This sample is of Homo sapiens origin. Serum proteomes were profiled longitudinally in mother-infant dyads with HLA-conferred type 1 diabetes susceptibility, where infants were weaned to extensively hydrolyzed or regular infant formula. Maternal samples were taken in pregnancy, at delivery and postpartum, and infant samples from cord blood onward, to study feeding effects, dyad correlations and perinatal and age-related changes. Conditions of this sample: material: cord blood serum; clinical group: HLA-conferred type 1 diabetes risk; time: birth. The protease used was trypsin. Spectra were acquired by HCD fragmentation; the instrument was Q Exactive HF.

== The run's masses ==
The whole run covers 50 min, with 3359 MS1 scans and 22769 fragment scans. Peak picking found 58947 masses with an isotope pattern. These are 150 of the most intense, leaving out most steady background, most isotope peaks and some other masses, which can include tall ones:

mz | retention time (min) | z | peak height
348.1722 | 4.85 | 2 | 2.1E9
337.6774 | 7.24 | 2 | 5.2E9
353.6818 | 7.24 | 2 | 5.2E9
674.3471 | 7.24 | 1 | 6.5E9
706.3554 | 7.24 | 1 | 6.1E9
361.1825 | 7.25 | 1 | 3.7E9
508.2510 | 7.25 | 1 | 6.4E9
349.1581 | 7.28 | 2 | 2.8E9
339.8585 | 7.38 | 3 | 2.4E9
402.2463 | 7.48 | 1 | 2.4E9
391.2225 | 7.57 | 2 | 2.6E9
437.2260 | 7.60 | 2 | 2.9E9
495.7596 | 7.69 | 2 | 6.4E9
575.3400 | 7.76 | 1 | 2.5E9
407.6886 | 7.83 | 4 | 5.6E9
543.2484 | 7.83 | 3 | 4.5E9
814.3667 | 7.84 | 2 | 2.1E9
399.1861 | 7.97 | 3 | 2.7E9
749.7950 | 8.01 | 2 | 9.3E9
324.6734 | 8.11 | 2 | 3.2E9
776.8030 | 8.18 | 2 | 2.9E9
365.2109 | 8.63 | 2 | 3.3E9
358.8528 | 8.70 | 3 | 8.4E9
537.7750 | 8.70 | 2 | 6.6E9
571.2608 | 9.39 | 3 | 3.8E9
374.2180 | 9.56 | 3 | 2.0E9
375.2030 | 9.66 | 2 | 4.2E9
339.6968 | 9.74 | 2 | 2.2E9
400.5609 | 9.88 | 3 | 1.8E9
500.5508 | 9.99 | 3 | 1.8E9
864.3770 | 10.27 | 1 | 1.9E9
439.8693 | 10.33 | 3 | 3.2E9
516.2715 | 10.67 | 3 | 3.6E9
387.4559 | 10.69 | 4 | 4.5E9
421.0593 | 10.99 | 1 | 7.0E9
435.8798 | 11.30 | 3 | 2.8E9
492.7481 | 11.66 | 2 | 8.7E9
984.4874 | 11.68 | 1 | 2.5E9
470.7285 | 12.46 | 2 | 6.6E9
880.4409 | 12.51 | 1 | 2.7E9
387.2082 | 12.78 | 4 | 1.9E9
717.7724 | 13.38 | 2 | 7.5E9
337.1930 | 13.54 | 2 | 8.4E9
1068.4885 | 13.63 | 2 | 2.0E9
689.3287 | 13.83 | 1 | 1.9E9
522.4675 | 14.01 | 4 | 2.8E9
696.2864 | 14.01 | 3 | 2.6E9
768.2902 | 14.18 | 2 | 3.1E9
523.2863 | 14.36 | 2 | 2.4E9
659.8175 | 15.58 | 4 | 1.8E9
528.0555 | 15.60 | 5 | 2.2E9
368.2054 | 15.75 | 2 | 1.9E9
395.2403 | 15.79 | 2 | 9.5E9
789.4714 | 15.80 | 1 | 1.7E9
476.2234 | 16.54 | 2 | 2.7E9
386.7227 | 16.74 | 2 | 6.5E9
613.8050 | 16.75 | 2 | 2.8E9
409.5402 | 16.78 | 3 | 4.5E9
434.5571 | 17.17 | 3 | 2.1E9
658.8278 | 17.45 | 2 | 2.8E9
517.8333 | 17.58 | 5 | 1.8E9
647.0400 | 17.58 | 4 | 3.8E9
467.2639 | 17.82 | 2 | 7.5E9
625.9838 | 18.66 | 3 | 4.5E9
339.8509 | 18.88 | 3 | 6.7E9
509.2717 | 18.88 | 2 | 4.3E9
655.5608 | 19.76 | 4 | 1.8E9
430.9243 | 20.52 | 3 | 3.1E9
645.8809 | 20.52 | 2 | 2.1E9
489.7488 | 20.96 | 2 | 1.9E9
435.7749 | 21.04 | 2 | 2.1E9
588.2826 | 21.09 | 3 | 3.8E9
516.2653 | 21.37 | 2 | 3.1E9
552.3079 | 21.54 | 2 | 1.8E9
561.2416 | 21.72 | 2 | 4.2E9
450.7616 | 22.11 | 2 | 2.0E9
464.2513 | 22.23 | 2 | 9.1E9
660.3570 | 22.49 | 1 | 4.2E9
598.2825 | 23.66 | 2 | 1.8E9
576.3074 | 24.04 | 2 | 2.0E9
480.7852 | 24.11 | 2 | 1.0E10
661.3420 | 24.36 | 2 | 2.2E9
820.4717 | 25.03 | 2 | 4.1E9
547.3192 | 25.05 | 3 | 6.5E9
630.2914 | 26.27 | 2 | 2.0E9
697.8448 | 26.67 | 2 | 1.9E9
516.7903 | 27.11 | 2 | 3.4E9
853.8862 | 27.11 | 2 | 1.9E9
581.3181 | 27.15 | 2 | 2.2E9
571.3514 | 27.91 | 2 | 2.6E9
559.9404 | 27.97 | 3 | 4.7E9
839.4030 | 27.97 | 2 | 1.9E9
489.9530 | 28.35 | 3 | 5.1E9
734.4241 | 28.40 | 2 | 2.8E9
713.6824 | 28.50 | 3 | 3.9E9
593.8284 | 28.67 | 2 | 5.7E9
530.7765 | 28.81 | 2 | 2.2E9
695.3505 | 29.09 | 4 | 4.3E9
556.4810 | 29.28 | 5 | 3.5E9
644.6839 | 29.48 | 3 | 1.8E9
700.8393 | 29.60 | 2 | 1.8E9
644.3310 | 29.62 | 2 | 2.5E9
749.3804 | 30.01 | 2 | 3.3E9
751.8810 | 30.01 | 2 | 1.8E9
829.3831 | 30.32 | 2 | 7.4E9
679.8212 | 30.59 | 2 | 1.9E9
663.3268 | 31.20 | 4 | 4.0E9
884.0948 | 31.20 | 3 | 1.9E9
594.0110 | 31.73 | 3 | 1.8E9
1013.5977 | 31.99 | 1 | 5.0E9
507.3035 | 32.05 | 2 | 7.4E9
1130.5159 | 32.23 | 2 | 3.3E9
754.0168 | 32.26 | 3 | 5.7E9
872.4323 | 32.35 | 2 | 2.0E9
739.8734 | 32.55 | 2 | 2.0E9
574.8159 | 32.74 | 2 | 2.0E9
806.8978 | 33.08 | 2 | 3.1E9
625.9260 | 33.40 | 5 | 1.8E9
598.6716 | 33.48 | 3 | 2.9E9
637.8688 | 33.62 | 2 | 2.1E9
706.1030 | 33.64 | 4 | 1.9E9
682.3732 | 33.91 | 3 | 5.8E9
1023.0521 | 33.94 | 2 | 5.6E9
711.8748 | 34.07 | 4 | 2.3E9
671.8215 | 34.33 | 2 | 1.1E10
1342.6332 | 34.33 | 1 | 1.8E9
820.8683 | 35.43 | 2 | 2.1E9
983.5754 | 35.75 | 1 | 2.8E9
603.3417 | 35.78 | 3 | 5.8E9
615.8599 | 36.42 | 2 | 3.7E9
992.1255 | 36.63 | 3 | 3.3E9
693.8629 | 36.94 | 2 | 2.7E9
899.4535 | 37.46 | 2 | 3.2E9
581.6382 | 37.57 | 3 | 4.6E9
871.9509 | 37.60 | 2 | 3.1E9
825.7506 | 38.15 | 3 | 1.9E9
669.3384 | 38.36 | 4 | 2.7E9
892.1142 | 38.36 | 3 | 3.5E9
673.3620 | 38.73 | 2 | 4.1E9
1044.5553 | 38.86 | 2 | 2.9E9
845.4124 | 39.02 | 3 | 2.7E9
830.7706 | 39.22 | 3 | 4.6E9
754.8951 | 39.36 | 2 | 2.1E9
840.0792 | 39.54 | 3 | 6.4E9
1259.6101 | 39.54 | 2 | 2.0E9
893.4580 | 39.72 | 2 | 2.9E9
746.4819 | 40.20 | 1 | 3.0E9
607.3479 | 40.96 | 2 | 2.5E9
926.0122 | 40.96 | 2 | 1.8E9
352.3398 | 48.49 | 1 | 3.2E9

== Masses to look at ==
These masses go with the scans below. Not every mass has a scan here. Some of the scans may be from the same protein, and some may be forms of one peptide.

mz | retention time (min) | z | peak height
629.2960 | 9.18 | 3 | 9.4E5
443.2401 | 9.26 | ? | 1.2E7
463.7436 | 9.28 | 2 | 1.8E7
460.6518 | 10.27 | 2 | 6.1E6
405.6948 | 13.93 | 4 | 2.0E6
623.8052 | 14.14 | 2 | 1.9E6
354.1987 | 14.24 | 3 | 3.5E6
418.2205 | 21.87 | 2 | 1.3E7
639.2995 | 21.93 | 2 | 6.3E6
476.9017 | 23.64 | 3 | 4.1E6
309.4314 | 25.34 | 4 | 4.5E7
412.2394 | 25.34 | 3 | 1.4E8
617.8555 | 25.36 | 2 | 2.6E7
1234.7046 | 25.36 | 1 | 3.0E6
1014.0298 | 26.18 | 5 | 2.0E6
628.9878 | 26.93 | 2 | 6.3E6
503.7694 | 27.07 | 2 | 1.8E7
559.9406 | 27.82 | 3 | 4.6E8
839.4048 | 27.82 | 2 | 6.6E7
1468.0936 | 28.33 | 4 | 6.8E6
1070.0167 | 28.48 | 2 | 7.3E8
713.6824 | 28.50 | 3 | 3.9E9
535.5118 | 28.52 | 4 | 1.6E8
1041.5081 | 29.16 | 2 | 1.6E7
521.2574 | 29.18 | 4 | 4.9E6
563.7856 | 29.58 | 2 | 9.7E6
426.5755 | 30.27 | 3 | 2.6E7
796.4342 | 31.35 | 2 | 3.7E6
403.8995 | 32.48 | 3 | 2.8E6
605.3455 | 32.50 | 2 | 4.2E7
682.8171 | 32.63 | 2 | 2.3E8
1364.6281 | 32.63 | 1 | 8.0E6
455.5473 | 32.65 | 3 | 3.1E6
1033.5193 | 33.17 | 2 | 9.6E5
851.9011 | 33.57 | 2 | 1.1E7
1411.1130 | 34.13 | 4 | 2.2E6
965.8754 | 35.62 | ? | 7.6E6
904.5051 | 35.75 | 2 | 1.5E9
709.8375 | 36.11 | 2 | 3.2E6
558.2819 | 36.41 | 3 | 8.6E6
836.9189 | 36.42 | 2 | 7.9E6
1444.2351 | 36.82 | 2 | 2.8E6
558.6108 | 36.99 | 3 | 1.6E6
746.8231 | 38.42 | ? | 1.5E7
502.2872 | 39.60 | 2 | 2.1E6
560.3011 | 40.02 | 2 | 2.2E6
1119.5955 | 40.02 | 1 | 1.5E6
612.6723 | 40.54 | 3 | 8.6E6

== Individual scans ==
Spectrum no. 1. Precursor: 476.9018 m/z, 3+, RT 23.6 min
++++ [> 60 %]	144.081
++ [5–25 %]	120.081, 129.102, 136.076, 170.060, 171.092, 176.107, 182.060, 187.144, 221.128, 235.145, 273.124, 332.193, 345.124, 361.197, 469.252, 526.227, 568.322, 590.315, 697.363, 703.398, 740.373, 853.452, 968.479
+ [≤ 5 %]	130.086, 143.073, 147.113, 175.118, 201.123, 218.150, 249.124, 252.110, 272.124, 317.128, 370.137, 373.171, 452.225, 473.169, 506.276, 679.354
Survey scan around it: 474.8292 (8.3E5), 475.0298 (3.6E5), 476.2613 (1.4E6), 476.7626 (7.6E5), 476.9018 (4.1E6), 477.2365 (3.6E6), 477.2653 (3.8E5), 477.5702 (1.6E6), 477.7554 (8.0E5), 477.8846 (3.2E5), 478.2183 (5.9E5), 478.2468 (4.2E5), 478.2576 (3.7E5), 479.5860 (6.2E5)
Ion assignments: no assignments
ID: unknown

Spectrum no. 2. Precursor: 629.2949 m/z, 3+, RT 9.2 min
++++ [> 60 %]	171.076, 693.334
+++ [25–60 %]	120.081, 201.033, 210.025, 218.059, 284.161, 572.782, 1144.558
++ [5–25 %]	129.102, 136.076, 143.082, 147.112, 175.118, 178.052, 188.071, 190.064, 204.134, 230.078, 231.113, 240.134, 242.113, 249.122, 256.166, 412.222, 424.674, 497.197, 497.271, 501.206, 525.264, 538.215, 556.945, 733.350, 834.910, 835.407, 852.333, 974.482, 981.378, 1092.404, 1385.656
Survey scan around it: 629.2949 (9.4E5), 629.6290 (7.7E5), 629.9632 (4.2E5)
Ion assignments:
y(1) 147.112
y(2) 204.134
y(8) 733.350
y(10) 974.482
y(12) 1144.558
y(12)²⁺ 572.782
y(15) 1385.656
y(15)²⁺ 693.334
y(18)²⁺ 834.910
y(18)³⁺ 556.945
b(2) 218.059
b(5) 501.206
y(1)-H2O 129.102
a(2) 190.064
internal P[+15.9949]GA 242.113
internal P[+15.9949]GL 284.161
internal P[+15.9949]GLP[+15.9949]GA 525.264
y(18)²⁺ 13C 835.407
ID: GC[+57.0215]P[+15.9949]GLP[+15.9949]GAP[+15.9949]GP[+15.9949]KGEAGTNGK
Confidence in the match: tentative
From: Ficolin-2 (FCN2, Q15485), if the peptide is right

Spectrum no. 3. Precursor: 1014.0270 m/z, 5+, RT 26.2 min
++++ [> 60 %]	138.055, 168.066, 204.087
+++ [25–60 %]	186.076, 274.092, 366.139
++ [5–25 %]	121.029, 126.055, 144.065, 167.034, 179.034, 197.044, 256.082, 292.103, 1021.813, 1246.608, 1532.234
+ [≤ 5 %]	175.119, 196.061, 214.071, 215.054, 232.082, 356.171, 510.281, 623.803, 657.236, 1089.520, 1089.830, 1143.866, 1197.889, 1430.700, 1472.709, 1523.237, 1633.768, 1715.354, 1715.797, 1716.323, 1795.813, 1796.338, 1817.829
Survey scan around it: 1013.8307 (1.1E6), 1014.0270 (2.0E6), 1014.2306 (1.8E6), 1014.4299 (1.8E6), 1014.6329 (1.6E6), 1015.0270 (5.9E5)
Ion assignments: no assignments
ID: none found

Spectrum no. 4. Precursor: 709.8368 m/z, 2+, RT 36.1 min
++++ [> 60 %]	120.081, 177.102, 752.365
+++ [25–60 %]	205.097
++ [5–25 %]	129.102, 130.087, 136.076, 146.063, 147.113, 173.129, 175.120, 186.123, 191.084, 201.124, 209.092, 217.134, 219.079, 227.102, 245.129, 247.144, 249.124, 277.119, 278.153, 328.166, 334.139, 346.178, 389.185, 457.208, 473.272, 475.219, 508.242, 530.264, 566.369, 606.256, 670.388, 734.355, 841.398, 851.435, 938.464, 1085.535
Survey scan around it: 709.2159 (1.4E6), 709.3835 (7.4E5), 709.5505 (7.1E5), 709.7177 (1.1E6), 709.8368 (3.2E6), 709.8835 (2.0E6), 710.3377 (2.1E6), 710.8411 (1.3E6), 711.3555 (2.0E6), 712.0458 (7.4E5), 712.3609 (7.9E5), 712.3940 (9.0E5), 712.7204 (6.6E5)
Ion assignments:
y(1) 147.113
y(2) 278.153
y(4) 508.242
y(6) 752.365
y(7) 851.435
y(8) 938.464
y(9) 1085.535
b(2) 205.097
b(3) 334.139
y(1)-H2O 129.102
y(1)-NH3 130.087
y(3)-H2O 389.185
y(6)-H2O 734.355
a(2) 177.102
internal PF-CO 217.134
internal PF 245.129
internal FT 249.124
internal FE 277.119
internal PFT-H2O 328.166
internal PFT 346.178
internal PFTE 475.219
internal PFTEM 606.256
Imm-F 120.081
ID: GFEFSVPFTEMK
Confidence in the match: confident
From: Tenascin-X (TNXB, P22105)

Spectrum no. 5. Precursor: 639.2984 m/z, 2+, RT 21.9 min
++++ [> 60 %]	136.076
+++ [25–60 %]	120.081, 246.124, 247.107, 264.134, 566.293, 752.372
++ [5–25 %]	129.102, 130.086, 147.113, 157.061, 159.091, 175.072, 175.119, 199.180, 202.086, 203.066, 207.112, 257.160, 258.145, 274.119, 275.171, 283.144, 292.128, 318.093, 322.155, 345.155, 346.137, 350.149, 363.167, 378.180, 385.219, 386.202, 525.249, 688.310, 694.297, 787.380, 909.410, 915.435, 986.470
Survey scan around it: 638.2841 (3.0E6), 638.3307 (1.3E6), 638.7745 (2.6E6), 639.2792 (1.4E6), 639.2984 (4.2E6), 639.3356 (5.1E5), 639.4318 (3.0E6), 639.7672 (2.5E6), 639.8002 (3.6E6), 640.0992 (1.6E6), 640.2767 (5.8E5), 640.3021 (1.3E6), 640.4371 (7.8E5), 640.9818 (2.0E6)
Ion assignments:
y(1) 147.113
y(2) 275.171
y(4) 566.293
y(5) 752.372
y(6) 915.435
y(7) 986.470
b(2) 292.128
b(3) 363.167
y(1)-H2O 129.102
y(1)-NH3 130.086
y(2)-H2O 257.160
y(2)-NH3 258.145
y(3)-H2O 385.219
y(3)-NH3 386.202
b(2)-H2O 274.119
b(3)-H2O 345.155
b(3)-NH3 346.137
b(5)-H2O 694.297
a(2) 264.134
internal YW-CO 322.155
internal YW 350.149
Imm-Y 136.076
Imm-W 159.091
ID: QYAYWYQQK
Confidence in the match: confident
From: Immunoglobulin lambda variable 3-25 (IGLV3-25, P01717)

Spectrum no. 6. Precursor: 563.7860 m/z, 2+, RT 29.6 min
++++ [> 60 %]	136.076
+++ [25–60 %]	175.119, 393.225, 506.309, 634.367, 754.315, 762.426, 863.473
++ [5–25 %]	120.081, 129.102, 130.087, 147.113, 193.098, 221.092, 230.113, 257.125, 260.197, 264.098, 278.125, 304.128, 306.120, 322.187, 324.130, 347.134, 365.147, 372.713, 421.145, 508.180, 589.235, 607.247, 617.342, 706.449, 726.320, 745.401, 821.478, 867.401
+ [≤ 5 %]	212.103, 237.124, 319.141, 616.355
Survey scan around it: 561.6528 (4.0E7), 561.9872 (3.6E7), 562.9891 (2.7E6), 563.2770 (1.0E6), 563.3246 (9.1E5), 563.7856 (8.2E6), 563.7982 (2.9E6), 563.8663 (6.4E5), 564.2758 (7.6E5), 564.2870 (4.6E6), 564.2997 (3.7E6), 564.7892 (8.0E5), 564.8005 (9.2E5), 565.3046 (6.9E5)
Ion assignments: no assignments
ID: not identified

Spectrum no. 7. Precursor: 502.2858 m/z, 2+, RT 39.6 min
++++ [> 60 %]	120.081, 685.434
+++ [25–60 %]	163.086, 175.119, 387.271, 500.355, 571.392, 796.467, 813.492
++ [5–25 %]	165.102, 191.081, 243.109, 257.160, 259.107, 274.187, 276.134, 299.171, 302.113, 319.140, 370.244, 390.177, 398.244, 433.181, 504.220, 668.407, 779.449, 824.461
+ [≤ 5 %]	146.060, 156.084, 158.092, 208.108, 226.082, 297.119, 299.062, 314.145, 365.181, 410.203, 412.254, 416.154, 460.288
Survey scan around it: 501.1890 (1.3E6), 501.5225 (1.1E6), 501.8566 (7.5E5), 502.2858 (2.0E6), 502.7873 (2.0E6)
Ion assignments: no assignments
ID: unknown

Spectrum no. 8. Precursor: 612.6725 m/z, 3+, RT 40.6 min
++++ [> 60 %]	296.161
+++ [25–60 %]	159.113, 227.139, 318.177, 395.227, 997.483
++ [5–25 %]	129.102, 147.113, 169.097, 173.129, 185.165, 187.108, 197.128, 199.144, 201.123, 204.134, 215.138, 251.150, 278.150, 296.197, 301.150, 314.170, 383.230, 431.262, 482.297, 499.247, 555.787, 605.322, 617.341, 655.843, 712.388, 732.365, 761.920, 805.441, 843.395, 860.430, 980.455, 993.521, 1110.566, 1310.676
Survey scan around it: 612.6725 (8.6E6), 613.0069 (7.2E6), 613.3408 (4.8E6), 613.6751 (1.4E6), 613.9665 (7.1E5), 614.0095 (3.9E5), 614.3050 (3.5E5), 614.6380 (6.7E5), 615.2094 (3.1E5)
Ion assignments:
y(1) 147.113
y(2) 204.134
y(3) 318.177
y(4) 431.262
y(5) 617.341
y(6) 732.365
y(7) 860.430
y(8) 997.483
y(8)²⁺ 499.247
y(9) 1110.566
y(9)²⁺ 555.787
y(10)²⁺ 605.322
y(11) 1310.676
y(11)²⁺ 655.843
y(12)²⁺ 712.388
y(13)²⁺ 761.920
y(14)²⁺ 805.441
b(2) 227.139
b(3) 314.170
y(1)-H2O 129.102
y(2)-NH3 187.108
y(3)-NH3 301.150
y(7)-NH3 843.395
y(8)-NH3 980.455
b(3)-H2O 296.161
b(4)-H2O 395.227
a(2) 199.144
internal TV-CO 173.129
internal LT-H2O 197.128
internal TV 201.123
internal LT 215.138
internal LH 251.150
ID: [+27.9949]-VVSVLTVLHQDWLNGK
Confidence in the match: leaning
From: Immunoglobulin gamma-1 heavy chain (P0DOX5) (or a close relative), if the peptide is right

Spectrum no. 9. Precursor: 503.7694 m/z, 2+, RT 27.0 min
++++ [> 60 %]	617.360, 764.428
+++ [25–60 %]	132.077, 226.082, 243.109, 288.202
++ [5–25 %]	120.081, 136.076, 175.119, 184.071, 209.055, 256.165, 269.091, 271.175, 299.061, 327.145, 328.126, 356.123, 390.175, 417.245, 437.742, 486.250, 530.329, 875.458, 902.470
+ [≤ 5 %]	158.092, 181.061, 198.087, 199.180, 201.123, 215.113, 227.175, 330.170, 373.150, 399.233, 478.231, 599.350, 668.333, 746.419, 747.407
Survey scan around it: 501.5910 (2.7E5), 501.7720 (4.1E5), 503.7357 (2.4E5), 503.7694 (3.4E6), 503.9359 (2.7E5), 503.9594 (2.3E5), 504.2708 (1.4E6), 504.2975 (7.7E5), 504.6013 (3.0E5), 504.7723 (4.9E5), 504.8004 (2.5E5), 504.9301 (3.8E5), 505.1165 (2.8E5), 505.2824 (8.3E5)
Ion assignments: no assignments
ID: unidentified

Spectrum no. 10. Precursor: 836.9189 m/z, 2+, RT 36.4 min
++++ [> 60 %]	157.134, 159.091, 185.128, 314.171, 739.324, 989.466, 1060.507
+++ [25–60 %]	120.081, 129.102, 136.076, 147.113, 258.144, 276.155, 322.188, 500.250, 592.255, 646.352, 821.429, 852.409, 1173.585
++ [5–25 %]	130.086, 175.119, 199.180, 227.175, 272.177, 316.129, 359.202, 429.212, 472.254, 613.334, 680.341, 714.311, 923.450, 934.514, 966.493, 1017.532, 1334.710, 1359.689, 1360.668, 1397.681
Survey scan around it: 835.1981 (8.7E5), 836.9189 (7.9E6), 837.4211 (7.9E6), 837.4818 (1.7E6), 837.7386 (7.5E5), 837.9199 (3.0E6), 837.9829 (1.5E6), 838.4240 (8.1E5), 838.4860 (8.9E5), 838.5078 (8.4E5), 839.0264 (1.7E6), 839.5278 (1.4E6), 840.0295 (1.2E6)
Ion assignments:
y(1) 147.113
y(2) 276.155
y(5) 592.255
y(6) 739.324
y(7) 852.409
y(8) 989.466
y(9) 1060.507
y(10) 1173.585
y(11)²⁺ 680.341
b(2) 185.128
b(3) 314.171
b(4) 500.250
b(5) 613.334
b(7) 821.429
b(8) 934.514
b(12) 1397.681
y(1)-H2O 129.102
y(1)-NH3 130.086
y(2)-H2O 258.144
a(2) 157.134
a(4) 472.254
internal EW 316.129
internal LAH 322.188
internal LEW 429.212
Imm-F 120.081
Imm-W 159.091
ID: ALEWLAHIFSNDEK
Confidence in the match: confident
From: Immunoglobulin heavy variable 2-26 (IGHV2-26, A0A0B4J1V2)

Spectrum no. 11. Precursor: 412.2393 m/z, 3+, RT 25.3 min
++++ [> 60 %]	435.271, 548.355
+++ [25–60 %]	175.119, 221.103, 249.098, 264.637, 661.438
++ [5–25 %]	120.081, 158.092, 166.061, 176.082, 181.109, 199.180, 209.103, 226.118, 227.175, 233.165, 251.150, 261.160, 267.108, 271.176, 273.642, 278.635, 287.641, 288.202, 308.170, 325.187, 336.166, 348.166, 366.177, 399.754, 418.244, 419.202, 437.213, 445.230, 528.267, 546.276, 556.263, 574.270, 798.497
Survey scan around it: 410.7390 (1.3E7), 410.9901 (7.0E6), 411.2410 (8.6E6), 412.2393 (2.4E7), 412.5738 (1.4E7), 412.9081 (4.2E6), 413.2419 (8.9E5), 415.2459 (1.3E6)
Ion assignments:
y(1) 175.119
y(2) 288.202
y(3) 435.271
y(4) 548.355
y(5) 661.438
y(6) 798.497
y(6)²⁺ 399.754
b(2) 267.108
b(3) 366.177
b(4) 437.213
b(5) 574.270
b(5)²⁺ 287.641
y(1)-NH3 158.092
y(2)-NH3 271.176
y(3)-NH3 418.244
b(2)-H2O 249.098
b(3)-H2O 348.166
b(4)-H2O 419.202
b(5)-H2O 556.263
b(5)-H2O²⁺ 278.635
a(5) 546.276
internal AH-CO 181.109
internal LL-CO 199.180
internal AH 209.103
internal LL 227.175
internal LF-CO 233.165
internal HL 251.150
internal LF 261.160
internal HVA 308.170
internal HVAH 445.230
Imm-F 120.081
ID: EHVAHLLFLR
Confidence in the match: confident
From: Alpha-1-acid glycoprotein 2 (ORM2, P19652)

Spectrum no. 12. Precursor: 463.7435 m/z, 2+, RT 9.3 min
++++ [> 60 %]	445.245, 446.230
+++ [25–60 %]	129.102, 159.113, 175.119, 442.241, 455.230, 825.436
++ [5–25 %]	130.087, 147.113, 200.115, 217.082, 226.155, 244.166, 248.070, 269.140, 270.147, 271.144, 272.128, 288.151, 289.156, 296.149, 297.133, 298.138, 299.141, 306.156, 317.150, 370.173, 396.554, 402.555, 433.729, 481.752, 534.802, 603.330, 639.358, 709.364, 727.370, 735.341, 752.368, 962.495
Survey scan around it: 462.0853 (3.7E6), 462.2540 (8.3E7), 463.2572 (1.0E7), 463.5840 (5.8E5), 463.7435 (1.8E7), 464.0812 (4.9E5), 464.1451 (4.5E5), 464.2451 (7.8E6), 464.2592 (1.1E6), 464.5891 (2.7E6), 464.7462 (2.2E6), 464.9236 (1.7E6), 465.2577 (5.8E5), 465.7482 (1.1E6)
Ion assignments:
y(1) 175.119
y(7) 727.370
b(1) 200.115
b(7) 752.368
y(3)-NH3 370.173
y(7)-H2O 709.364
b(7)-NH3 735.341
precursor-NH3²⁺ 455.230
ID: [+43.0058]-RPSGVPDR
Confidence in the match: doubtful
From: Immunoglobulin lambda-1 light chain (P0DOX8) (or a close relative), if the peptide is right

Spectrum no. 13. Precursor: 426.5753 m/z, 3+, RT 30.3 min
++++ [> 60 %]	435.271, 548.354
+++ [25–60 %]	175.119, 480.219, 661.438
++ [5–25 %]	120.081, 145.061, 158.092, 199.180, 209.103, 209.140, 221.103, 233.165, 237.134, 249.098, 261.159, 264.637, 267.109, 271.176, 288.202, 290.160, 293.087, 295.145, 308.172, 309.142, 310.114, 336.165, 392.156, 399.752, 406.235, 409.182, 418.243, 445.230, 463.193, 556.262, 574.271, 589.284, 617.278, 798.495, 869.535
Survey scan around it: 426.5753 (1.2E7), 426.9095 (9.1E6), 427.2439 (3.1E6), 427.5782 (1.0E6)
Compared with scan 11, the neutral mass is about 43.01 Da heavier. The peaks in common include scan 11's y(1), y(2), y(3), y(4), y(5), y(6) and y(6)²⁺. Shifted by that mass, divided by the ion's charge: scan 11's b(2) to 310.114, b(3) to 409.182, b(4) to 480.219, b(5) to 617.278, b(5)²⁺ to 309.142.
Ion assignments:
y(1) 175.119
y(2) 288.202
y(3) 435.271
y(4) 548.354
y(5) 661.438
y(6) 798.495
y(6)²⁺ 399.752
y(7) 869.535
b(2) 310.114
b(3) 409.182
b(4) 480.219
b(5) 617.278
b(5)²⁺ 309.142
y(1)-NH3 158.092
y(2)-NH3 271.176
y(3)-NH3 418.243
a(1) 145.061
a(5) 589.284
internal AH 209.103
internal HV-CO 209.140
internal LF-CO 233.165
internal HV 237.134
internal LF 261.159
internal HVA 308.172
internal HVAH 445.230
Imm-F 120.081
ID: [+43.0058]-EHVAHLLFLR
Confidence in the match: fairly confident
From: Alpha-1-acid glycoprotein 2 (ORM2, P19652)

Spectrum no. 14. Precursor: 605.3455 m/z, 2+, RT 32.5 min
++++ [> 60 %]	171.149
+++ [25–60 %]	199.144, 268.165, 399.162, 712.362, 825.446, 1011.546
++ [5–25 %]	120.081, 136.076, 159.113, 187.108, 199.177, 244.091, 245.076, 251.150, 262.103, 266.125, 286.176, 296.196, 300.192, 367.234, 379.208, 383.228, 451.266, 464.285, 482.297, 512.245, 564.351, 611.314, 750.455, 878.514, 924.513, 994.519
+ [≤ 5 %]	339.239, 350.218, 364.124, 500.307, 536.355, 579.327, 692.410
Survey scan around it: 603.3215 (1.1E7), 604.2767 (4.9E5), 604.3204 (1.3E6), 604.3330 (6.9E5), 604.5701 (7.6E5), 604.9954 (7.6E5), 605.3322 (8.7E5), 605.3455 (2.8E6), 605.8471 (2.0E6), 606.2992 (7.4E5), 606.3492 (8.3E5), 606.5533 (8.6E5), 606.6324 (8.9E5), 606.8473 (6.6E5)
Ion assignments:
y(2) 262.103
y(3) 399.162
y(4) 512.245
y(5) 611.314
y(6) 712.362
y(7) 825.446
y(8) 924.513
y(9) 1011.546
b(2) 199.144
b(3) 286.176
y(2)-H2O 244.091
y(2)-NH3 245.076
y(9)-NH3 994.519
b(3)-H2O 268.165
b(4)-H2O 367.234
a(2) 171.149
internal VS-CO 159.113
internal VS 187.108
internal LH 251.150
internal HQ 266.125
internal SVL 300.192
internal VLH 350.218
internal LHQ 379.208
internal TVLH 451.266
ID: VVSVLTVLHQD
Confidence in the match: confident
From: Immunoglobulin gamma-1 heavy chain (P0DOX5) (or a close relative)

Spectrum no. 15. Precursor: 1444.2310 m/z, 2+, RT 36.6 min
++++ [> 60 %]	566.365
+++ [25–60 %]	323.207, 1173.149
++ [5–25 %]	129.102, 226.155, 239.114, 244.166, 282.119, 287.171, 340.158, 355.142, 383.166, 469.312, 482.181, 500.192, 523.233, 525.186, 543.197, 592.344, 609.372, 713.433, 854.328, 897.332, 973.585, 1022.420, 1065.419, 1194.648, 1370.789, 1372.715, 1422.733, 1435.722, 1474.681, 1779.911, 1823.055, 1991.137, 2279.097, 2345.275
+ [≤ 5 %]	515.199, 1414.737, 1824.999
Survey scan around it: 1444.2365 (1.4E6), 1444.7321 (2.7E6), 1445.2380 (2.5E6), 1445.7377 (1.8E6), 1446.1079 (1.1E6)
Ion assignments:
y(2) 244.166
y(4) 469.312
y(5) 566.365
y(6) 713.433
y(8) 973.585
y(13) 1370.789
y(17) 1823.055
y(19) 1991.137
y(22) 2345.275
y(22)²⁺ 1173.149
b(2) 282.119
b(3) 383.166
b(4) 543.197
b(7) 897.332
b(9) 1065.419
y(1)-H2O 129.102
y(2)-H2O 226.155
b(4)-H2O 525.186
a(4) 515.199
precursor-NH3²⁺ 1435.722
internal HT 239.114
internal PPK 323.207
internal C[+57.0215]PP 355.142
internal PPC[+57.0215]PA 523.233
ID: [+43.0058]-THTC[+57.0215]PPC[+57.0215]PAPELLGGPSVFLFPPKPK
Confidence in the match: doubtful
From: Immunoglobulin gamma-1 heavy chain (P0DOX5) (or a close relative), if the peptide is right

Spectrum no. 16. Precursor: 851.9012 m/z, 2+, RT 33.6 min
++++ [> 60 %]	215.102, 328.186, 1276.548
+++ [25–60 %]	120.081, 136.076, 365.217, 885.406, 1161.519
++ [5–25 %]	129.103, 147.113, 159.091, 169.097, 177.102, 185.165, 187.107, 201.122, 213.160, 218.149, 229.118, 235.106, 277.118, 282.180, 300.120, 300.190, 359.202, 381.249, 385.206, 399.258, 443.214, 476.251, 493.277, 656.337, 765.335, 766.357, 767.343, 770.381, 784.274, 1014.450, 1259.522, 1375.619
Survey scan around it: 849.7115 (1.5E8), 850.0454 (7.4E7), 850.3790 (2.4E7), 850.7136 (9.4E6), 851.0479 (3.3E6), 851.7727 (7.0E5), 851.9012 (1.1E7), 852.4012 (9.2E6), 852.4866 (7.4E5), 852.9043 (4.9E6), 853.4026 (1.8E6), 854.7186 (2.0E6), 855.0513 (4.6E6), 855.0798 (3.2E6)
Ion assignments:
y(1) 147.113
y(2) 218.149
y(3) 365.217
y(4) 493.277
y(5) 656.337
y(6) 770.381
y(7) 885.406
y(7)²⁺ 443.214
y(8) 1014.450
y(9) 1161.519
y(10) 1276.548
y(11) 1375.619
b(2) 215.102
b(3) 328.186
y(1)-H2O 129.103
y(2)-NH3 201.122
y(4)-NH3 476.251
y(10)-NH3 1259.522
a(2) 187.107
a(3) 300.190
internal LV-CO 185.165
internal LV 213.160
internal DL 229.118
internal FE 277.118
Imm-F 120.081
Imm-Y 136.076
ID: VDLVDFEDNYQFAK
Confidence in the match: confident
From: Ficolin-2 (FCN2, Q15485)

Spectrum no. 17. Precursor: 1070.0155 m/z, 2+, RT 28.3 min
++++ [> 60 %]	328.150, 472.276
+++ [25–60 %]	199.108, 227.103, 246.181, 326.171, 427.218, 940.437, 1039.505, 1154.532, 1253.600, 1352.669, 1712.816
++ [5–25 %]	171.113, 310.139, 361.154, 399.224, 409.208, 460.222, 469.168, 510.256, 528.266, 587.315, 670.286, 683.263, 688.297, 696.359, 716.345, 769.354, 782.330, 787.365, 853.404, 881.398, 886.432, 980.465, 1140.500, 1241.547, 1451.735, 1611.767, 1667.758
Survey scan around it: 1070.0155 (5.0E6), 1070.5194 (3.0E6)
Ion assignments:
y(2) 246.181
y(4) 472.276
y(6) 716.345
y(7) 853.404
y(8) 940.437
y(9) 1039.505
y(10) 1154.532
y(11) 1253.600
y(12) 1352.669
y(13) 1451.735
y(14) 1611.767
y(15) 1712.816
b(2) 199.108
b(3) 328.150
b(4) 427.218
b(5) 528.266
b(6) 688.297
b(7) 787.365
b(8) 886.432
b(15) 1667.758
b(3)-H2O 310.139
b(4)-H2O 409.208
b(5)-H2O 510.256
b(6)-H2O 670.286
b(7)-H2O 769.354
a(2) 171.113
a(4) 399.224
internal PE 227.103
internal PEV 326.171
internal VTC[+57.0215] 361.154
internal VTC[+57.0215]V 460.222
internal SHED 469.168
ID: TPEVTC[+57.0215]VVVDVSHEDPEVK
Confidence in the match: confident
From: Immunoglobulin gamma-1 heavy chain (P0DOX5) (or a close relative)

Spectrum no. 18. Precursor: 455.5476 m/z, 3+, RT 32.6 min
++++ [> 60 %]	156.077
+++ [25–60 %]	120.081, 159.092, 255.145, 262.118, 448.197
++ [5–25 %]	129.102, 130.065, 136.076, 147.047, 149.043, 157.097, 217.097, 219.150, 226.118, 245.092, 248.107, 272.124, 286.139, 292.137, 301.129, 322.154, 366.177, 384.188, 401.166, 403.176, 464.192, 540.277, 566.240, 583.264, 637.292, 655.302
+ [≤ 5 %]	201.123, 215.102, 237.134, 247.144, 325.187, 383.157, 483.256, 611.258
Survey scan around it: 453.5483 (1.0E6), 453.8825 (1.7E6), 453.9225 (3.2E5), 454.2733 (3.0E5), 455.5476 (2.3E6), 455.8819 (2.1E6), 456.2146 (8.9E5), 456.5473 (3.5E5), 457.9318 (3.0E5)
Ion assignments:
y(1) 156.077
y(2) 255.145
y(3) 384.188
y(4) 483.256
y(5) 540.277
y(6) 655.302
b(2) 262.118
b(3) 448.197
b(4) 611.258
y(2)-H2O 237.134
y(3)-H2O 366.177
y(6)-H2O 637.292
b(2)-NH3 245.092
a(4) 583.264
internal GV-CO 129.102
internal GV 157.097
internal VD 215.102
internal VDG 272.124
internal GVE 286.139
internal NW 301.129
internal DGVE 401.166
internal NWY 464.192
Imm-F 120.081
Imm-Y 136.076
Imm-W 159.092
ID: FNWYVDGVEVH
Confidence in the match: confident
From: Immunoglobulin gamma-1 heavy chain (P0DOX5) (or a close relative)

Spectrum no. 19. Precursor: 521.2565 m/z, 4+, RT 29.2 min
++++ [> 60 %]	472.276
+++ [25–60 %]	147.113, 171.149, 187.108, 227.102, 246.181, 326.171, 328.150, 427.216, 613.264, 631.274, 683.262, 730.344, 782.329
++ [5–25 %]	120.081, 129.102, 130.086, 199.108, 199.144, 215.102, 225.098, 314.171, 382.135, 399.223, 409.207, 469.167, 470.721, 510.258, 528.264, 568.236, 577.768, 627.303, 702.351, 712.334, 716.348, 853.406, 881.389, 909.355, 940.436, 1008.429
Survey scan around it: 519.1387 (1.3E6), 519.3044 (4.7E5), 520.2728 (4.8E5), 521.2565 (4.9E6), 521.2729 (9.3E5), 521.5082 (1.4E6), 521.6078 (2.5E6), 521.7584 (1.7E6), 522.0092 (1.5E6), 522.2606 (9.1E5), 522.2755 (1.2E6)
Against scan 17, the neutral mass is about 57.02 Da lighter. Recurring here: scan 17's b(3), b(4), b(5), y(2), y(4), y(6), y(7) and y(8). Moved by the same mass: scan 17's b(6) to 631.274, b(7) to 730.344.
Ion assignments:
y(1) 147.113
y(2) 246.181
y(4) 472.276
y(6) 716.348
y(7) 853.406
y(8) 940.436
y(8)²⁺ 470.721
y(10)²⁺ 577.768
y(11)²⁺ 627.303
b(2) 199.108
b(3) 328.150
b(4) 427.216
b(5) 528.264
b(6) 631.274
b(7) 730.344
y(1)-H2O 129.102
y(1)-NH3 130.086
b(4)-H2O 409.207
b(5)-H2O 510.258
b(6)-H2O 613.264
b(7)-H2O 712.334
a(4) 399.223
a(7) 702.351
internal VV-CO 171.149
internal VS 187.108
internal VV 199.144
internal VD 215.102
internal SH 225.098
internal PE 227.102
internal VVD 314.171
internal PEV 326.171
internal HED 382.135
internal SHED 469.167
ID: TPEVTCVVVDVSHEDPEVK
Confidence in the match: confident
From: Immunoglobulin gamma-1 heavy chain (P0DOX5) (or a close relative)

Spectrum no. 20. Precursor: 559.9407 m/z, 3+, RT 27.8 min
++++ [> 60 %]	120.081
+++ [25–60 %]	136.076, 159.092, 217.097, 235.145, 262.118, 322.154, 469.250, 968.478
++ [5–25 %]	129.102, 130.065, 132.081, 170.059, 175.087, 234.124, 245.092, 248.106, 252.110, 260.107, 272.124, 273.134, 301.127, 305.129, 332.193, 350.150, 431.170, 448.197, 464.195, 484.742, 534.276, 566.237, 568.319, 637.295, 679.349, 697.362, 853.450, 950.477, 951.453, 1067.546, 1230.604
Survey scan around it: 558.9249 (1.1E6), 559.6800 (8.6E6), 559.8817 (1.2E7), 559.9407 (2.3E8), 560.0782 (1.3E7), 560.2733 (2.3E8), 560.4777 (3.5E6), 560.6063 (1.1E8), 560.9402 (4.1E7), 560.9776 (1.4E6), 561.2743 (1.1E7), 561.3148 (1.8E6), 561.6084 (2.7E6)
Relative to scan 18, the neutral mass is about 313.18 Da heavier. The peaks in common include that scan's b(2) and b(3). Shifted by that mass: that scan's y(1) to 469.250 (y(4) here), y(2) to 568.319 (y(5) here), y(3) to 697.362 (y(6) here), y(5) to 853.450 (y(8) here), y(6) to 968.478 (y(9) here).
Ion assignments:
y(3) 332.193
y(4) 469.250
y(5) 568.319
y(6) 697.362
y(8) 853.450
y(9) 968.478
y(9)²⁺ 484.742
y(10) 1067.546
y(10)²⁺ 534.276
y(11) 1230.604
b(2) 262.118
b(3) 448.197
y(1)-H2O 129.102
y(6)-H2O 679.349
y(9)-NH3 951.453
b(2)-NH3 245.092
b(3)-NH3 431.170
a(2) 234.124
internal HN 252.110
internal VDG 272.124
internal NW-CO 273.134
internal NW 301.127
internal WY-CO 322.154
internal WY 350.150
internal NWY 464.195
Imm-F 120.081
Imm-Y 136.076
Imm-W 159.092
ID: FNWYVDGVEVHNAK
Confidence in the match: confident
From: Immunoglobulin gamma-1 heavy chain (P0DOX5) (or a close relative)

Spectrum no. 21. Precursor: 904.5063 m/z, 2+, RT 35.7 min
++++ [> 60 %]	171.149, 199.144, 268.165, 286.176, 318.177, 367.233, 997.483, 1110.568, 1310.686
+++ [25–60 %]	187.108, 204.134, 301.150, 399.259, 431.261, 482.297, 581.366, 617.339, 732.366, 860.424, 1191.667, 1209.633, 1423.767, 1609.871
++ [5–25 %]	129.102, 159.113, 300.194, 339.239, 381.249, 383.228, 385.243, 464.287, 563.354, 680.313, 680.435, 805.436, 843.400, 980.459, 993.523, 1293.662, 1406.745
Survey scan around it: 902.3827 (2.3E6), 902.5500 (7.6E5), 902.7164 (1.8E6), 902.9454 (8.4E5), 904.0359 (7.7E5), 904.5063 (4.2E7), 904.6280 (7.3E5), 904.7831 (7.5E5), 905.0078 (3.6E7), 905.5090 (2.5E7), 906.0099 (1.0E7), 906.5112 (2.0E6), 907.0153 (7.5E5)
Compared with scan 14, the neutral mass is about 598.32 Da heavier. Shared peaks include scan 14's b(2) and b(3). Shifted by that mass: scan 14's y(2) to 860.424 (y(7) here), y(3) to 997.483 (y(8) here), y(4) to 1110.568 (y(9) here), y(5) to 1209.633 (y(10) here), y(6) to 1310.686 (y(11) here).
Ion assignments:
y(2) 204.134
y(3) 318.177
y(4) 431.261
y(5) 617.339
y(6) 732.366
y(7) 860.424
y(8) 997.483
y(9) 1110.568
y(10) 1209.633
y(11) 1310.686
y(12) 1423.767
y(14) 1609.871
y(14)²⁺ 805.436
b(2) 199.144
b(3) 286.176
b(4) 385.243
b(11) 1191.667
y(1)-H2O 129.102
y(2)-NH3 187.108
y(3)-NH3 301.150
y(7)-NH3 843.400
y(8)-NH3 980.459
y(11)-NH3 1293.662
y(12)-NH3 1406.745
b(3)-H2O 268.165
b(4)-H2O 367.233
b(6)-H2O 581.366
b(7)-H2O 680.435
a(2) 171.149
internal SVL 300.194
internal VSVL 399.259
ID: VVSVLTVLHQDWLNGK
Confidence in the match: confident
From: Immunoglobulin gamma-1 heavy chain (P0DOX5) (or a close relative)

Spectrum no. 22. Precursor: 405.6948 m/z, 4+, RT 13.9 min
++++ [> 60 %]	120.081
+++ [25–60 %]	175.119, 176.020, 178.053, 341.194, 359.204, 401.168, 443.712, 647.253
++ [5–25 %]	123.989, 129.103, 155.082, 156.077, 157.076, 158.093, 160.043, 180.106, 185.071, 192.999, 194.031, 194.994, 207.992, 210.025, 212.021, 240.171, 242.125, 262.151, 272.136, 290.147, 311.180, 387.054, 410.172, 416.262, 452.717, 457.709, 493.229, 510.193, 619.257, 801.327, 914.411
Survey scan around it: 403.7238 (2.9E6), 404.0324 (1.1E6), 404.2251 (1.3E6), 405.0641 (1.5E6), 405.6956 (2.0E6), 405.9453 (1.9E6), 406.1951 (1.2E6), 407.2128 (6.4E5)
Ion assignments:
y(1) 175.119
y(2) 262.151
y(3) 359.204
y(3)²⁺ 180.106
b(5) 510.193
b(6) 647.253
b(8) 801.327
b(8)²⁺ 401.168
b(9) 914.411
b(9)²⁺ 457.709
b(10)²⁺ 493.229
y(1)-NH3 158.093
y(3)-H2O 341.194
a(6) 619.257
internal PG 155.082
Imm-F 120.081
ID: E[-18.0106]SSSHHPGIAEFPSR
Confidence in the match: doubtful
Close rivals: ESSS[-18.0106]HHPGIAEFPSR (doubtful); ES[-18.0106]SSHHPGIAEFPSR (doubtful); ESS[-18.0106]SHHPGIAEFPSR (doubtful)
From: Fibrinogen alpha chain (FGA, P02671)

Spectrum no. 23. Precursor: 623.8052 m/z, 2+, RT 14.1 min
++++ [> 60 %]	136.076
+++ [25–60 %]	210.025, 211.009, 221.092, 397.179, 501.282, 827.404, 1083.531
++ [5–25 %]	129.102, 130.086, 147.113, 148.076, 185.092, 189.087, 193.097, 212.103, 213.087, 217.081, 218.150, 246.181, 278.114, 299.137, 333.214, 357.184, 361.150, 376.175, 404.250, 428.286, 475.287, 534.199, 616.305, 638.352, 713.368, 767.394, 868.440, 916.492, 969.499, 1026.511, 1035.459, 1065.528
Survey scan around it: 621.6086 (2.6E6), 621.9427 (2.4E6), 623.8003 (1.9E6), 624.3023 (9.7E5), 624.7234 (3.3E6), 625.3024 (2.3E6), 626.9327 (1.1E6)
Ion assignments:
y(1) 147.113
y(2) 246.181
y(3) 333.214
y(4) 404.250
y(5) 475.287
y(6) 638.352
y(7) 767.394
y(8) 868.440
y(10) 1026.511
y(11) 1083.531
b(2) 221.092
b(3) 278.114
y(1)-H2O 129.102
y(1)-NH3 130.086
y(11)-H2O 1065.528
b(4)-H2O 361.150
a(2) 193.097
Imm-Y 136.076
ID: YGGTTEYAASVK
Confidence in the match: fairly confident
From: Immunoglobulin heavy variable 3-49 (IGHV3-49, A0A0A0MS15)

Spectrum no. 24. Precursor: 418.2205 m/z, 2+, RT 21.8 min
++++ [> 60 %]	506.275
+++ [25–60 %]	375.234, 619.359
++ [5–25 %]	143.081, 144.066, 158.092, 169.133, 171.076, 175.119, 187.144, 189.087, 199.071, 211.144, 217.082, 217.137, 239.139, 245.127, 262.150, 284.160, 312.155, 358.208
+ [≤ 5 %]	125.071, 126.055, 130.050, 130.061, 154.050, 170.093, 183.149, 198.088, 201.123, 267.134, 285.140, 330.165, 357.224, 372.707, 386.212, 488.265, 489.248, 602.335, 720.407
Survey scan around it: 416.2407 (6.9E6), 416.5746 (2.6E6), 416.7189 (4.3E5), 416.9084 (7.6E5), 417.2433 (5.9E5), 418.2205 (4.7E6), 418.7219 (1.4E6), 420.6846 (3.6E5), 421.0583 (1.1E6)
Ion assignments:
y(1) 175.119
y(2) 262.150
y(3) 375.234
y(4) 506.275
y(5) 619.359
y(6) 720.407
b(2) 217.082
b(3) 330.165
y(1)-NH3 158.092
y(2)-NH3 245.127
y(3)-H2O 357.224
y(3)-NH3 358.208
y(4)-H2O 488.265
y(4)-NH3 489.248
y(5)-NH3 602.335
b(2)-H2O 199.071
b(3)-H2O 312.155
a(2) 189.087
internal IS 201.123
ID: DTLMISR
Confidence in the match: confident
From: Immunoglobulin gamma-1 heavy chain (P0DOX5) (or a close relative)

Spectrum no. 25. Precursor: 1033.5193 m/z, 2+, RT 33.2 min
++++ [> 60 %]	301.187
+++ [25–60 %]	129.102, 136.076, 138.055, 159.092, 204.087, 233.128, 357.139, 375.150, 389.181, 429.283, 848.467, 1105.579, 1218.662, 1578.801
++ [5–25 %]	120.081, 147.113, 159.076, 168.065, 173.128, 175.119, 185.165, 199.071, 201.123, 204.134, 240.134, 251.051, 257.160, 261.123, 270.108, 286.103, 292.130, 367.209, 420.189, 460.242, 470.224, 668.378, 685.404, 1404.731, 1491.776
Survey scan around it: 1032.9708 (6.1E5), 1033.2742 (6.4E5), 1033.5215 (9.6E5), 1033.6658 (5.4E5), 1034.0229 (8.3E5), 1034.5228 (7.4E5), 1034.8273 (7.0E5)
Ion assignments:
y(1) 147.113
y(2) 204.134
y(3) 301.187
y(4) 429.283
y(6) 685.404
y(7) 848.467
y(9) 1105.579
y(10) 1218.662
y(11) 1404.731
y(12) 1491.776
y(13) 1578.801
b(2) 159.076
b(4) 375.150
y(1)-H2O 129.102
y(6)-NH3 668.378
b(3)-H2O 270.108
b(4)-H2O 357.139
b(5)-H2O 470.224
internal SI-CO 173.128
internal SI 201.123
internal QK 257.160
internal YQ 292.130
internal YQQ 420.189
Imm-Y 136.076
Imm-W 159.092
ID: ASQ[+0.9840]SISSWLAWYQQKPGK
Confidence in the match: confident
From: Immunoglobulin kappa variable 1-5 (IGKV1-5, P01602)

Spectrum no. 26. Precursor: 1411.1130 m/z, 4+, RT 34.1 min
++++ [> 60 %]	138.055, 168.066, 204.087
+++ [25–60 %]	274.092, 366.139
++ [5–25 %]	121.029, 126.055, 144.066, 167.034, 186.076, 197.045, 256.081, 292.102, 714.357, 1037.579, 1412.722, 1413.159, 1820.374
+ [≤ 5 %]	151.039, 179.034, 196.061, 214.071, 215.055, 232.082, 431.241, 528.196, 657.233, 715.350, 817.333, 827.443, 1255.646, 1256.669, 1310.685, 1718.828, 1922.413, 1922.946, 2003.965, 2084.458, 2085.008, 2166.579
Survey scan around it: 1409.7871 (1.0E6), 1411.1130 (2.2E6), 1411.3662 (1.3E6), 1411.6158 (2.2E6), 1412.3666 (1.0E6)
Ion assignments:
y(3) 431.241
y(6) 714.357
y(7) 827.443
y(9) 1037.579
y(11) 1255.646
b(9) 817.333
ox HexNAc fragment 138.055
ox HexNAc fragment 144.066
ox HexNAc-2H2O 168.066
ox HexNAc-H2O 186.076
ox HexNAc 204.087
ox NeuAc-H2O 274.092
ox NeuAc 292.102
ox HexHexNAc 366.139
ox Hex2HexNAc 528.196
ox HexHexNAcNeuAc 657.233
Y0²⁺ 1718.828
Y1²⁺ 1820.374
ID: GGETAQSADPQWEQLNNKN[+2204.7724]LSMPLLPADFHK
Confidence in the match: fairly confident
From: Heparin cofactor 2 (SERPIND1, P05546)

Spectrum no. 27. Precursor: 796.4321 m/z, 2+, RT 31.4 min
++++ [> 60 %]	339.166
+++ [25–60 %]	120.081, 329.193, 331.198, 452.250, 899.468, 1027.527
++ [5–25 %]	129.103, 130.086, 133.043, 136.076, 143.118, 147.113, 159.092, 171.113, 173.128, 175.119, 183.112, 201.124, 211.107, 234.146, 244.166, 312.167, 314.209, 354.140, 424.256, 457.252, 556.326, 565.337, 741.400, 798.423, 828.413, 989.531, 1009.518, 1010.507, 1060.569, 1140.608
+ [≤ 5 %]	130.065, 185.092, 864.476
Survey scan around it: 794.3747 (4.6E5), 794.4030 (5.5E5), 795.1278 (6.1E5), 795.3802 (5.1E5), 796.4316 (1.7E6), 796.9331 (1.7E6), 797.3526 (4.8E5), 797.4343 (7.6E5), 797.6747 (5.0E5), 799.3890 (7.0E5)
Ion assignments:
y(1) 175.119
y(3) 329.193
y(4) 457.252
y(5) 556.326
y(12) 1140.608
b(2) 211.107
b(3) 339.166
b(4) 452.250
y(3)-NH3 312.167
a(2) 183.112
a(4) 424.256
ID: Q[-17.0265]VQLVQSGGGVVQPGR
Confidence in the match: doubtful
Close rivals: QVQ[-17.0265]LVQSGGGVVQPGR (doubtful)
From: Immunoglobulin gamma-1 heavy chain (P0DOX5), if the peptide is right

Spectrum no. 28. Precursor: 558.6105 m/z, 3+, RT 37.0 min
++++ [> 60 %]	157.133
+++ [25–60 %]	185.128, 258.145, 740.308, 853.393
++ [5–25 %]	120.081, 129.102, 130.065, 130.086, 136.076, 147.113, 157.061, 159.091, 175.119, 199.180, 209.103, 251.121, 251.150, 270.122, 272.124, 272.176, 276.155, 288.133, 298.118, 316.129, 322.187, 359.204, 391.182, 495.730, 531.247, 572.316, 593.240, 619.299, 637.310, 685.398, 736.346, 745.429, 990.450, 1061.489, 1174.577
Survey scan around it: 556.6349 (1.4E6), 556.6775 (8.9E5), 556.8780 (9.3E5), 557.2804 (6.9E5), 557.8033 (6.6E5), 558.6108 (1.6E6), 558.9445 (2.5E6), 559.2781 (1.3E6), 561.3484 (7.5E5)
Relative to scan 10, this peptide measures about 0.99 Da heavier. Recurring here: scan 10's b(2), y(1) and y(2). Moved by the same mass: that scan's y(5) to 593.240, y(6) to 740.308, y(7) to 853.393, y(8) to 990.450, y(9) to 1061.489.
Ion assignments:
y(1) 147.113
y(2) 276.155
y(3) 391.182
y(5) 593.240
y(6) 740.308
y(7) 853.393
y(8) 990.450
y(8)²⁺ 495.730
y(9) 1061.489
y(9)²⁺ 531.247
y(10) 1174.577
b(2) 185.128
y(1)-H2O 129.102
y(1)-NH3 130.086
y(2)-H2O 258.145
y(12)-H2O²⁺ 736.346
a(2) 157.133
internal AH 209.103
internal HI 251.150
internal EW-CO 288.133
internal EW-H2O 298.118
internal EW 316.129
internal LAH 322.187
Imm-F 120.081
Imm-W 159.091
ID: ALEWLAHIFSN[+0.9840]DEK
Confidence in the match: confident
From: Immunoglobulin heavy variable 2-26 (IGHV2-26, A0A0B4J1V2)

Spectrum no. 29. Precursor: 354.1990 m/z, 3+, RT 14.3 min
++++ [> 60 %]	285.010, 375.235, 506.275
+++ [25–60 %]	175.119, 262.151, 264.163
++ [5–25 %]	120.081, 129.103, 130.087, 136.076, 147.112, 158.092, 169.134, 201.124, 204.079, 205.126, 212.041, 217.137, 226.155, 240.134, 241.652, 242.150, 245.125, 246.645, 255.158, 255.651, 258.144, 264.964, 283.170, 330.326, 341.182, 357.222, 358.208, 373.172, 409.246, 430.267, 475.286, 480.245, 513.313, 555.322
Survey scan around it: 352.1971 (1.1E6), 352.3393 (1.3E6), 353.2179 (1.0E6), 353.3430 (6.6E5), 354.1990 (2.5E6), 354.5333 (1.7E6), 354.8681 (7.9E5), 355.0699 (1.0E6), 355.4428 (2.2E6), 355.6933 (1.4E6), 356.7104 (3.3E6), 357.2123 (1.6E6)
Relative to scan 24, the neutral mass is about 225.15 Da heavier. Recurring here: scan 24's y(1), y(2), y(3) and y(4).
Ion assignments:
y(1) 175.119
y(2) 262.151
y(3) 375.235
y(4) 506.275
b(2) 226.155
b(3) 341.182
y(1)-NH3 158.092
y(2)-NH3 245.125
y(3)-H2O 357.222
y(3)-NH3 358.208
internal IS 201.124
ID: PKDTLMISR
Confidence in the match: confident
From: Immunoglobulin gamma-1 heavy chain (P0DOX5) (or a close relative)

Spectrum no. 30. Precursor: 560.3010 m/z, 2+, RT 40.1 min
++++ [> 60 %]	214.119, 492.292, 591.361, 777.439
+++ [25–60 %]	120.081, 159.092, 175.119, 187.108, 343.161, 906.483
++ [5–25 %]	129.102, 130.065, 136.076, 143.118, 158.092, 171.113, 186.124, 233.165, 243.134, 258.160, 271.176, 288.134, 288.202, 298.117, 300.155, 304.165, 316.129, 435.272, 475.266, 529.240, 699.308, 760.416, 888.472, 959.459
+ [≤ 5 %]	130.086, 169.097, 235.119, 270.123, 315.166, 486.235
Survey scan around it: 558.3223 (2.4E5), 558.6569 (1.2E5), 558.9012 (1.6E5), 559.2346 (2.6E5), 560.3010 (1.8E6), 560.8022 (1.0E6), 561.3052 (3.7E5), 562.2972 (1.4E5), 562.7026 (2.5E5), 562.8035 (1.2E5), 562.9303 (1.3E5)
Ion assignments:
y(1) 175.119
y(2) 288.202
y(3) 435.272
y(4) 492.292
y(5) 591.361
y(6) 777.439
y(7) 906.483
b(2) 214.119
b(3) 343.161
b(4) 529.240
y(1)-NH3 158.092
y(2)-NH3 271.176
y(4)-NH3 475.266
y(6)-NH3 760.416
y(7)-H2O 888.472
a(2) 186.124
a(3) 315.166
internal LE 243.134
internal EW-CO 288.134
internal EW-H2O 298.117
internal VGF 304.165
internal EW 316.129
Imm-F 120.081
Imm-W 159.092
ID: [+43.0058]-GLEWVGFIR
Confidence in the match: fairly confident
From: Immunoglobulin heavy variable 3-49 (IGHV3-49, A0A0A0MS15)

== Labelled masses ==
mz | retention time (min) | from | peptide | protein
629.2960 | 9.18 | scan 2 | GC[+57.0215]P[+15.9949]GLP[+15.9949]GAP[+15.9949]GP[+15.9949]KGEAGTNGK (only a guess) | FCN2, if the peptide is right
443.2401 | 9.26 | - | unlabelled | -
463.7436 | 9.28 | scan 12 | [+43.0058]-RPSGVPDR (only a guess) | Immunoglobulin lambda-1 light chain (P0DOX8) (or a close relative), if the peptide is right
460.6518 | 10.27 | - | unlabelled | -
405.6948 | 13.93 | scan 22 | E[-18.0106]SSSHHPGIAEFPSR (site uncertain) | FGA
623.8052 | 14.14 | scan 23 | YGGTTEYAASVK | IGHV3-49
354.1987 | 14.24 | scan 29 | PKDTLMISR | Immunoglobulin gamma-1 heavy chain (P0DOX5) (or a close relative)
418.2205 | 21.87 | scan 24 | DTLMISR | Immunoglobulin gamma-1 heavy chain (P0DOX5) (or a close relative)
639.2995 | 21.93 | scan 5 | QYAYWYQQK | IGLV3-25
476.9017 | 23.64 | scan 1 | unlabelled | -
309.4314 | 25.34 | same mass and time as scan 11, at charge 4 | EHVAHLLFLR | ORM2
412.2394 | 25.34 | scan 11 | EHVAHLLFLR | ORM2
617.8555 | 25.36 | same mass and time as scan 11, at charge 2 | EHVAHLLFLR | ORM2
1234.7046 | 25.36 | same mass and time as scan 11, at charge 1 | EHVAHLLFLR | ORM2
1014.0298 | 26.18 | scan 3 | unlabelled | -
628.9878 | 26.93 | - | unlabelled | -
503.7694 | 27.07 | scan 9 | unlabelled | -
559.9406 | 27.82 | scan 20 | FNWYVDGVEVHNAK | Immunoglobulin gamma-1 heavy chain (P0DOX5) (or a close relative)
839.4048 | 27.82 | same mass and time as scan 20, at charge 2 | FNWYVDGVEVHNAK | Immunoglobulin gamma-1 heavy chain (P0DOX5) (or a close relative)
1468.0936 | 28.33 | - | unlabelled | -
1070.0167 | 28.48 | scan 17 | TPEVTC[+57.0215]VVVDVSHEDPEVK | Immunoglobulin gamma-1 heavy chain (P0DOX5) (or a close relative)
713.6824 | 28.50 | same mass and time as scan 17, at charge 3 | TPEVTC[+57.0215]VVVDVSHEDPEVK | Immunoglobulin gamma-1 heavy chain (P0DOX5) (or a close relative)
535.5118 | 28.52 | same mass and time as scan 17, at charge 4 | TPEVTC[+57.0215]VVVDVSHEDPEVK | Immunoglobulin gamma-1 heavy chain (P0DOX5) (or a close relative)
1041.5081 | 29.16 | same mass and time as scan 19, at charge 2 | TPEVTCVVVDVSHEDPEVK | Immunoglobulin gamma-1 heavy chain (P0DOX5) (or a close relative)
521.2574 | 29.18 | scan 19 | TPEVTCVVVDVSHEDPEVK | Immunoglobulin gamma-1 heavy chain (P0DOX5) (or a close relative)
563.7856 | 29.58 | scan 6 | unlabelled | -
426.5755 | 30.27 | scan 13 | [+43.0058]-EHVAHLLFLR | ORM2
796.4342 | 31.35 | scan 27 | Q[-17.0265]VQLVQSGGGVVQPGR (only a guess) | Immunoglobulin gamma-1 heavy chain (P0DOX5), if the peptide is right
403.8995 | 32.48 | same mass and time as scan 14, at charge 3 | VVSVLTVLHQD | Immunoglobulin gamma-1 heavy chain (P0DOX5) (or a close relative)
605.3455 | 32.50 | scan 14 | VVSVLTVLHQD | Immunoglobulin gamma-1 heavy chain (P0DOX5) (or a close relative)
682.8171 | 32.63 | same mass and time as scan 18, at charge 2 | FNWYVDGVEVH | Immunoglobulin gamma-1 heavy chain (P0DOX5) (or a close relative)
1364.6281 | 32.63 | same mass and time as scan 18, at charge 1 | FNWYVDGVEVH | Immunoglobulin gamma-1 heavy chain (P0DOX5) (or a close relative)
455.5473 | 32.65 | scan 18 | FNWYVDGVEVH | Immunoglobulin gamma-1 heavy chain (P0DOX5) (or a close relative)
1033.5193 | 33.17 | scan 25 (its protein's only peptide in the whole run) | ASQ[+0.9840]SISSWLAWYQQKPGK | IGKV1-5 (rests on one peptide)
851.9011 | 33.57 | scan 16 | VDLVDFEDNYQFAK | FCN2
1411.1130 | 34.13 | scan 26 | GGETAQSADPQWEQLNNKN[+2204.7724]LSMPLLPADFHK | SERPIND1
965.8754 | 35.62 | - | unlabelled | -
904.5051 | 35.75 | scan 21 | VVSVLTVLHQDWLNGK | Immunoglobulin gamma-1 heavy chain (P0DOX5) (or a close relative)
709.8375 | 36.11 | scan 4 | GFEFSVPFTEMK | TNXB
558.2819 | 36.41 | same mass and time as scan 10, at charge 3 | ALEWLAHIFSNDEK | IGHV2-26
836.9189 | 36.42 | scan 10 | ALEWLAHIFSNDEK | IGHV2-26
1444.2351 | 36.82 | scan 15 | [+43.0058]-THTC[+57.0215]PPC[+57.0215]PAPELLGGPSVFLFPPKPK (only a guess) | Immunoglobulin gamma-1 heavy chain (P0DOX5) (or a close relative), if the peptide is right
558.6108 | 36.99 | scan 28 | ALEWLAHIFSN[+0.9840]DEK | IGHV2-26
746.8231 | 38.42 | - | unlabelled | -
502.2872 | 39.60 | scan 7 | unlabelled | -
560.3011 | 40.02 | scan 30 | [+43.0058]-GLEWVGFIR | IGHV3-49
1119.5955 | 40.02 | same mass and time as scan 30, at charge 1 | [+43.0058]-GLEWVGFIR | IGHV3-49
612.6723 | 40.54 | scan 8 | [+27.9949]-VVSVLTVLHQDWLNGK (uncertain) | Immunoglobulin gamma-1 heavy chain (P0DOX5) (or a close relative), if the peptide is right

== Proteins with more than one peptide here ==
- Scans 14, 17, 18, 19, 20, 21, 24 and 29: 7 peptides of Immunoglobulin gamma-1 heavy chain (P0DOX5). These scans cover residues 249-290 and 304-319 of its 449 residues. Each could also come from a close relative. Scans 8, 15 and 27 may belong here too.
- Scans 23 and 30: 2 peptides of Immunoglobulin heavy variable 3-49 (IGHV3-49, A0A0A0MS15). These scans cover residues 63-71 and 75-86 of its 119 residues.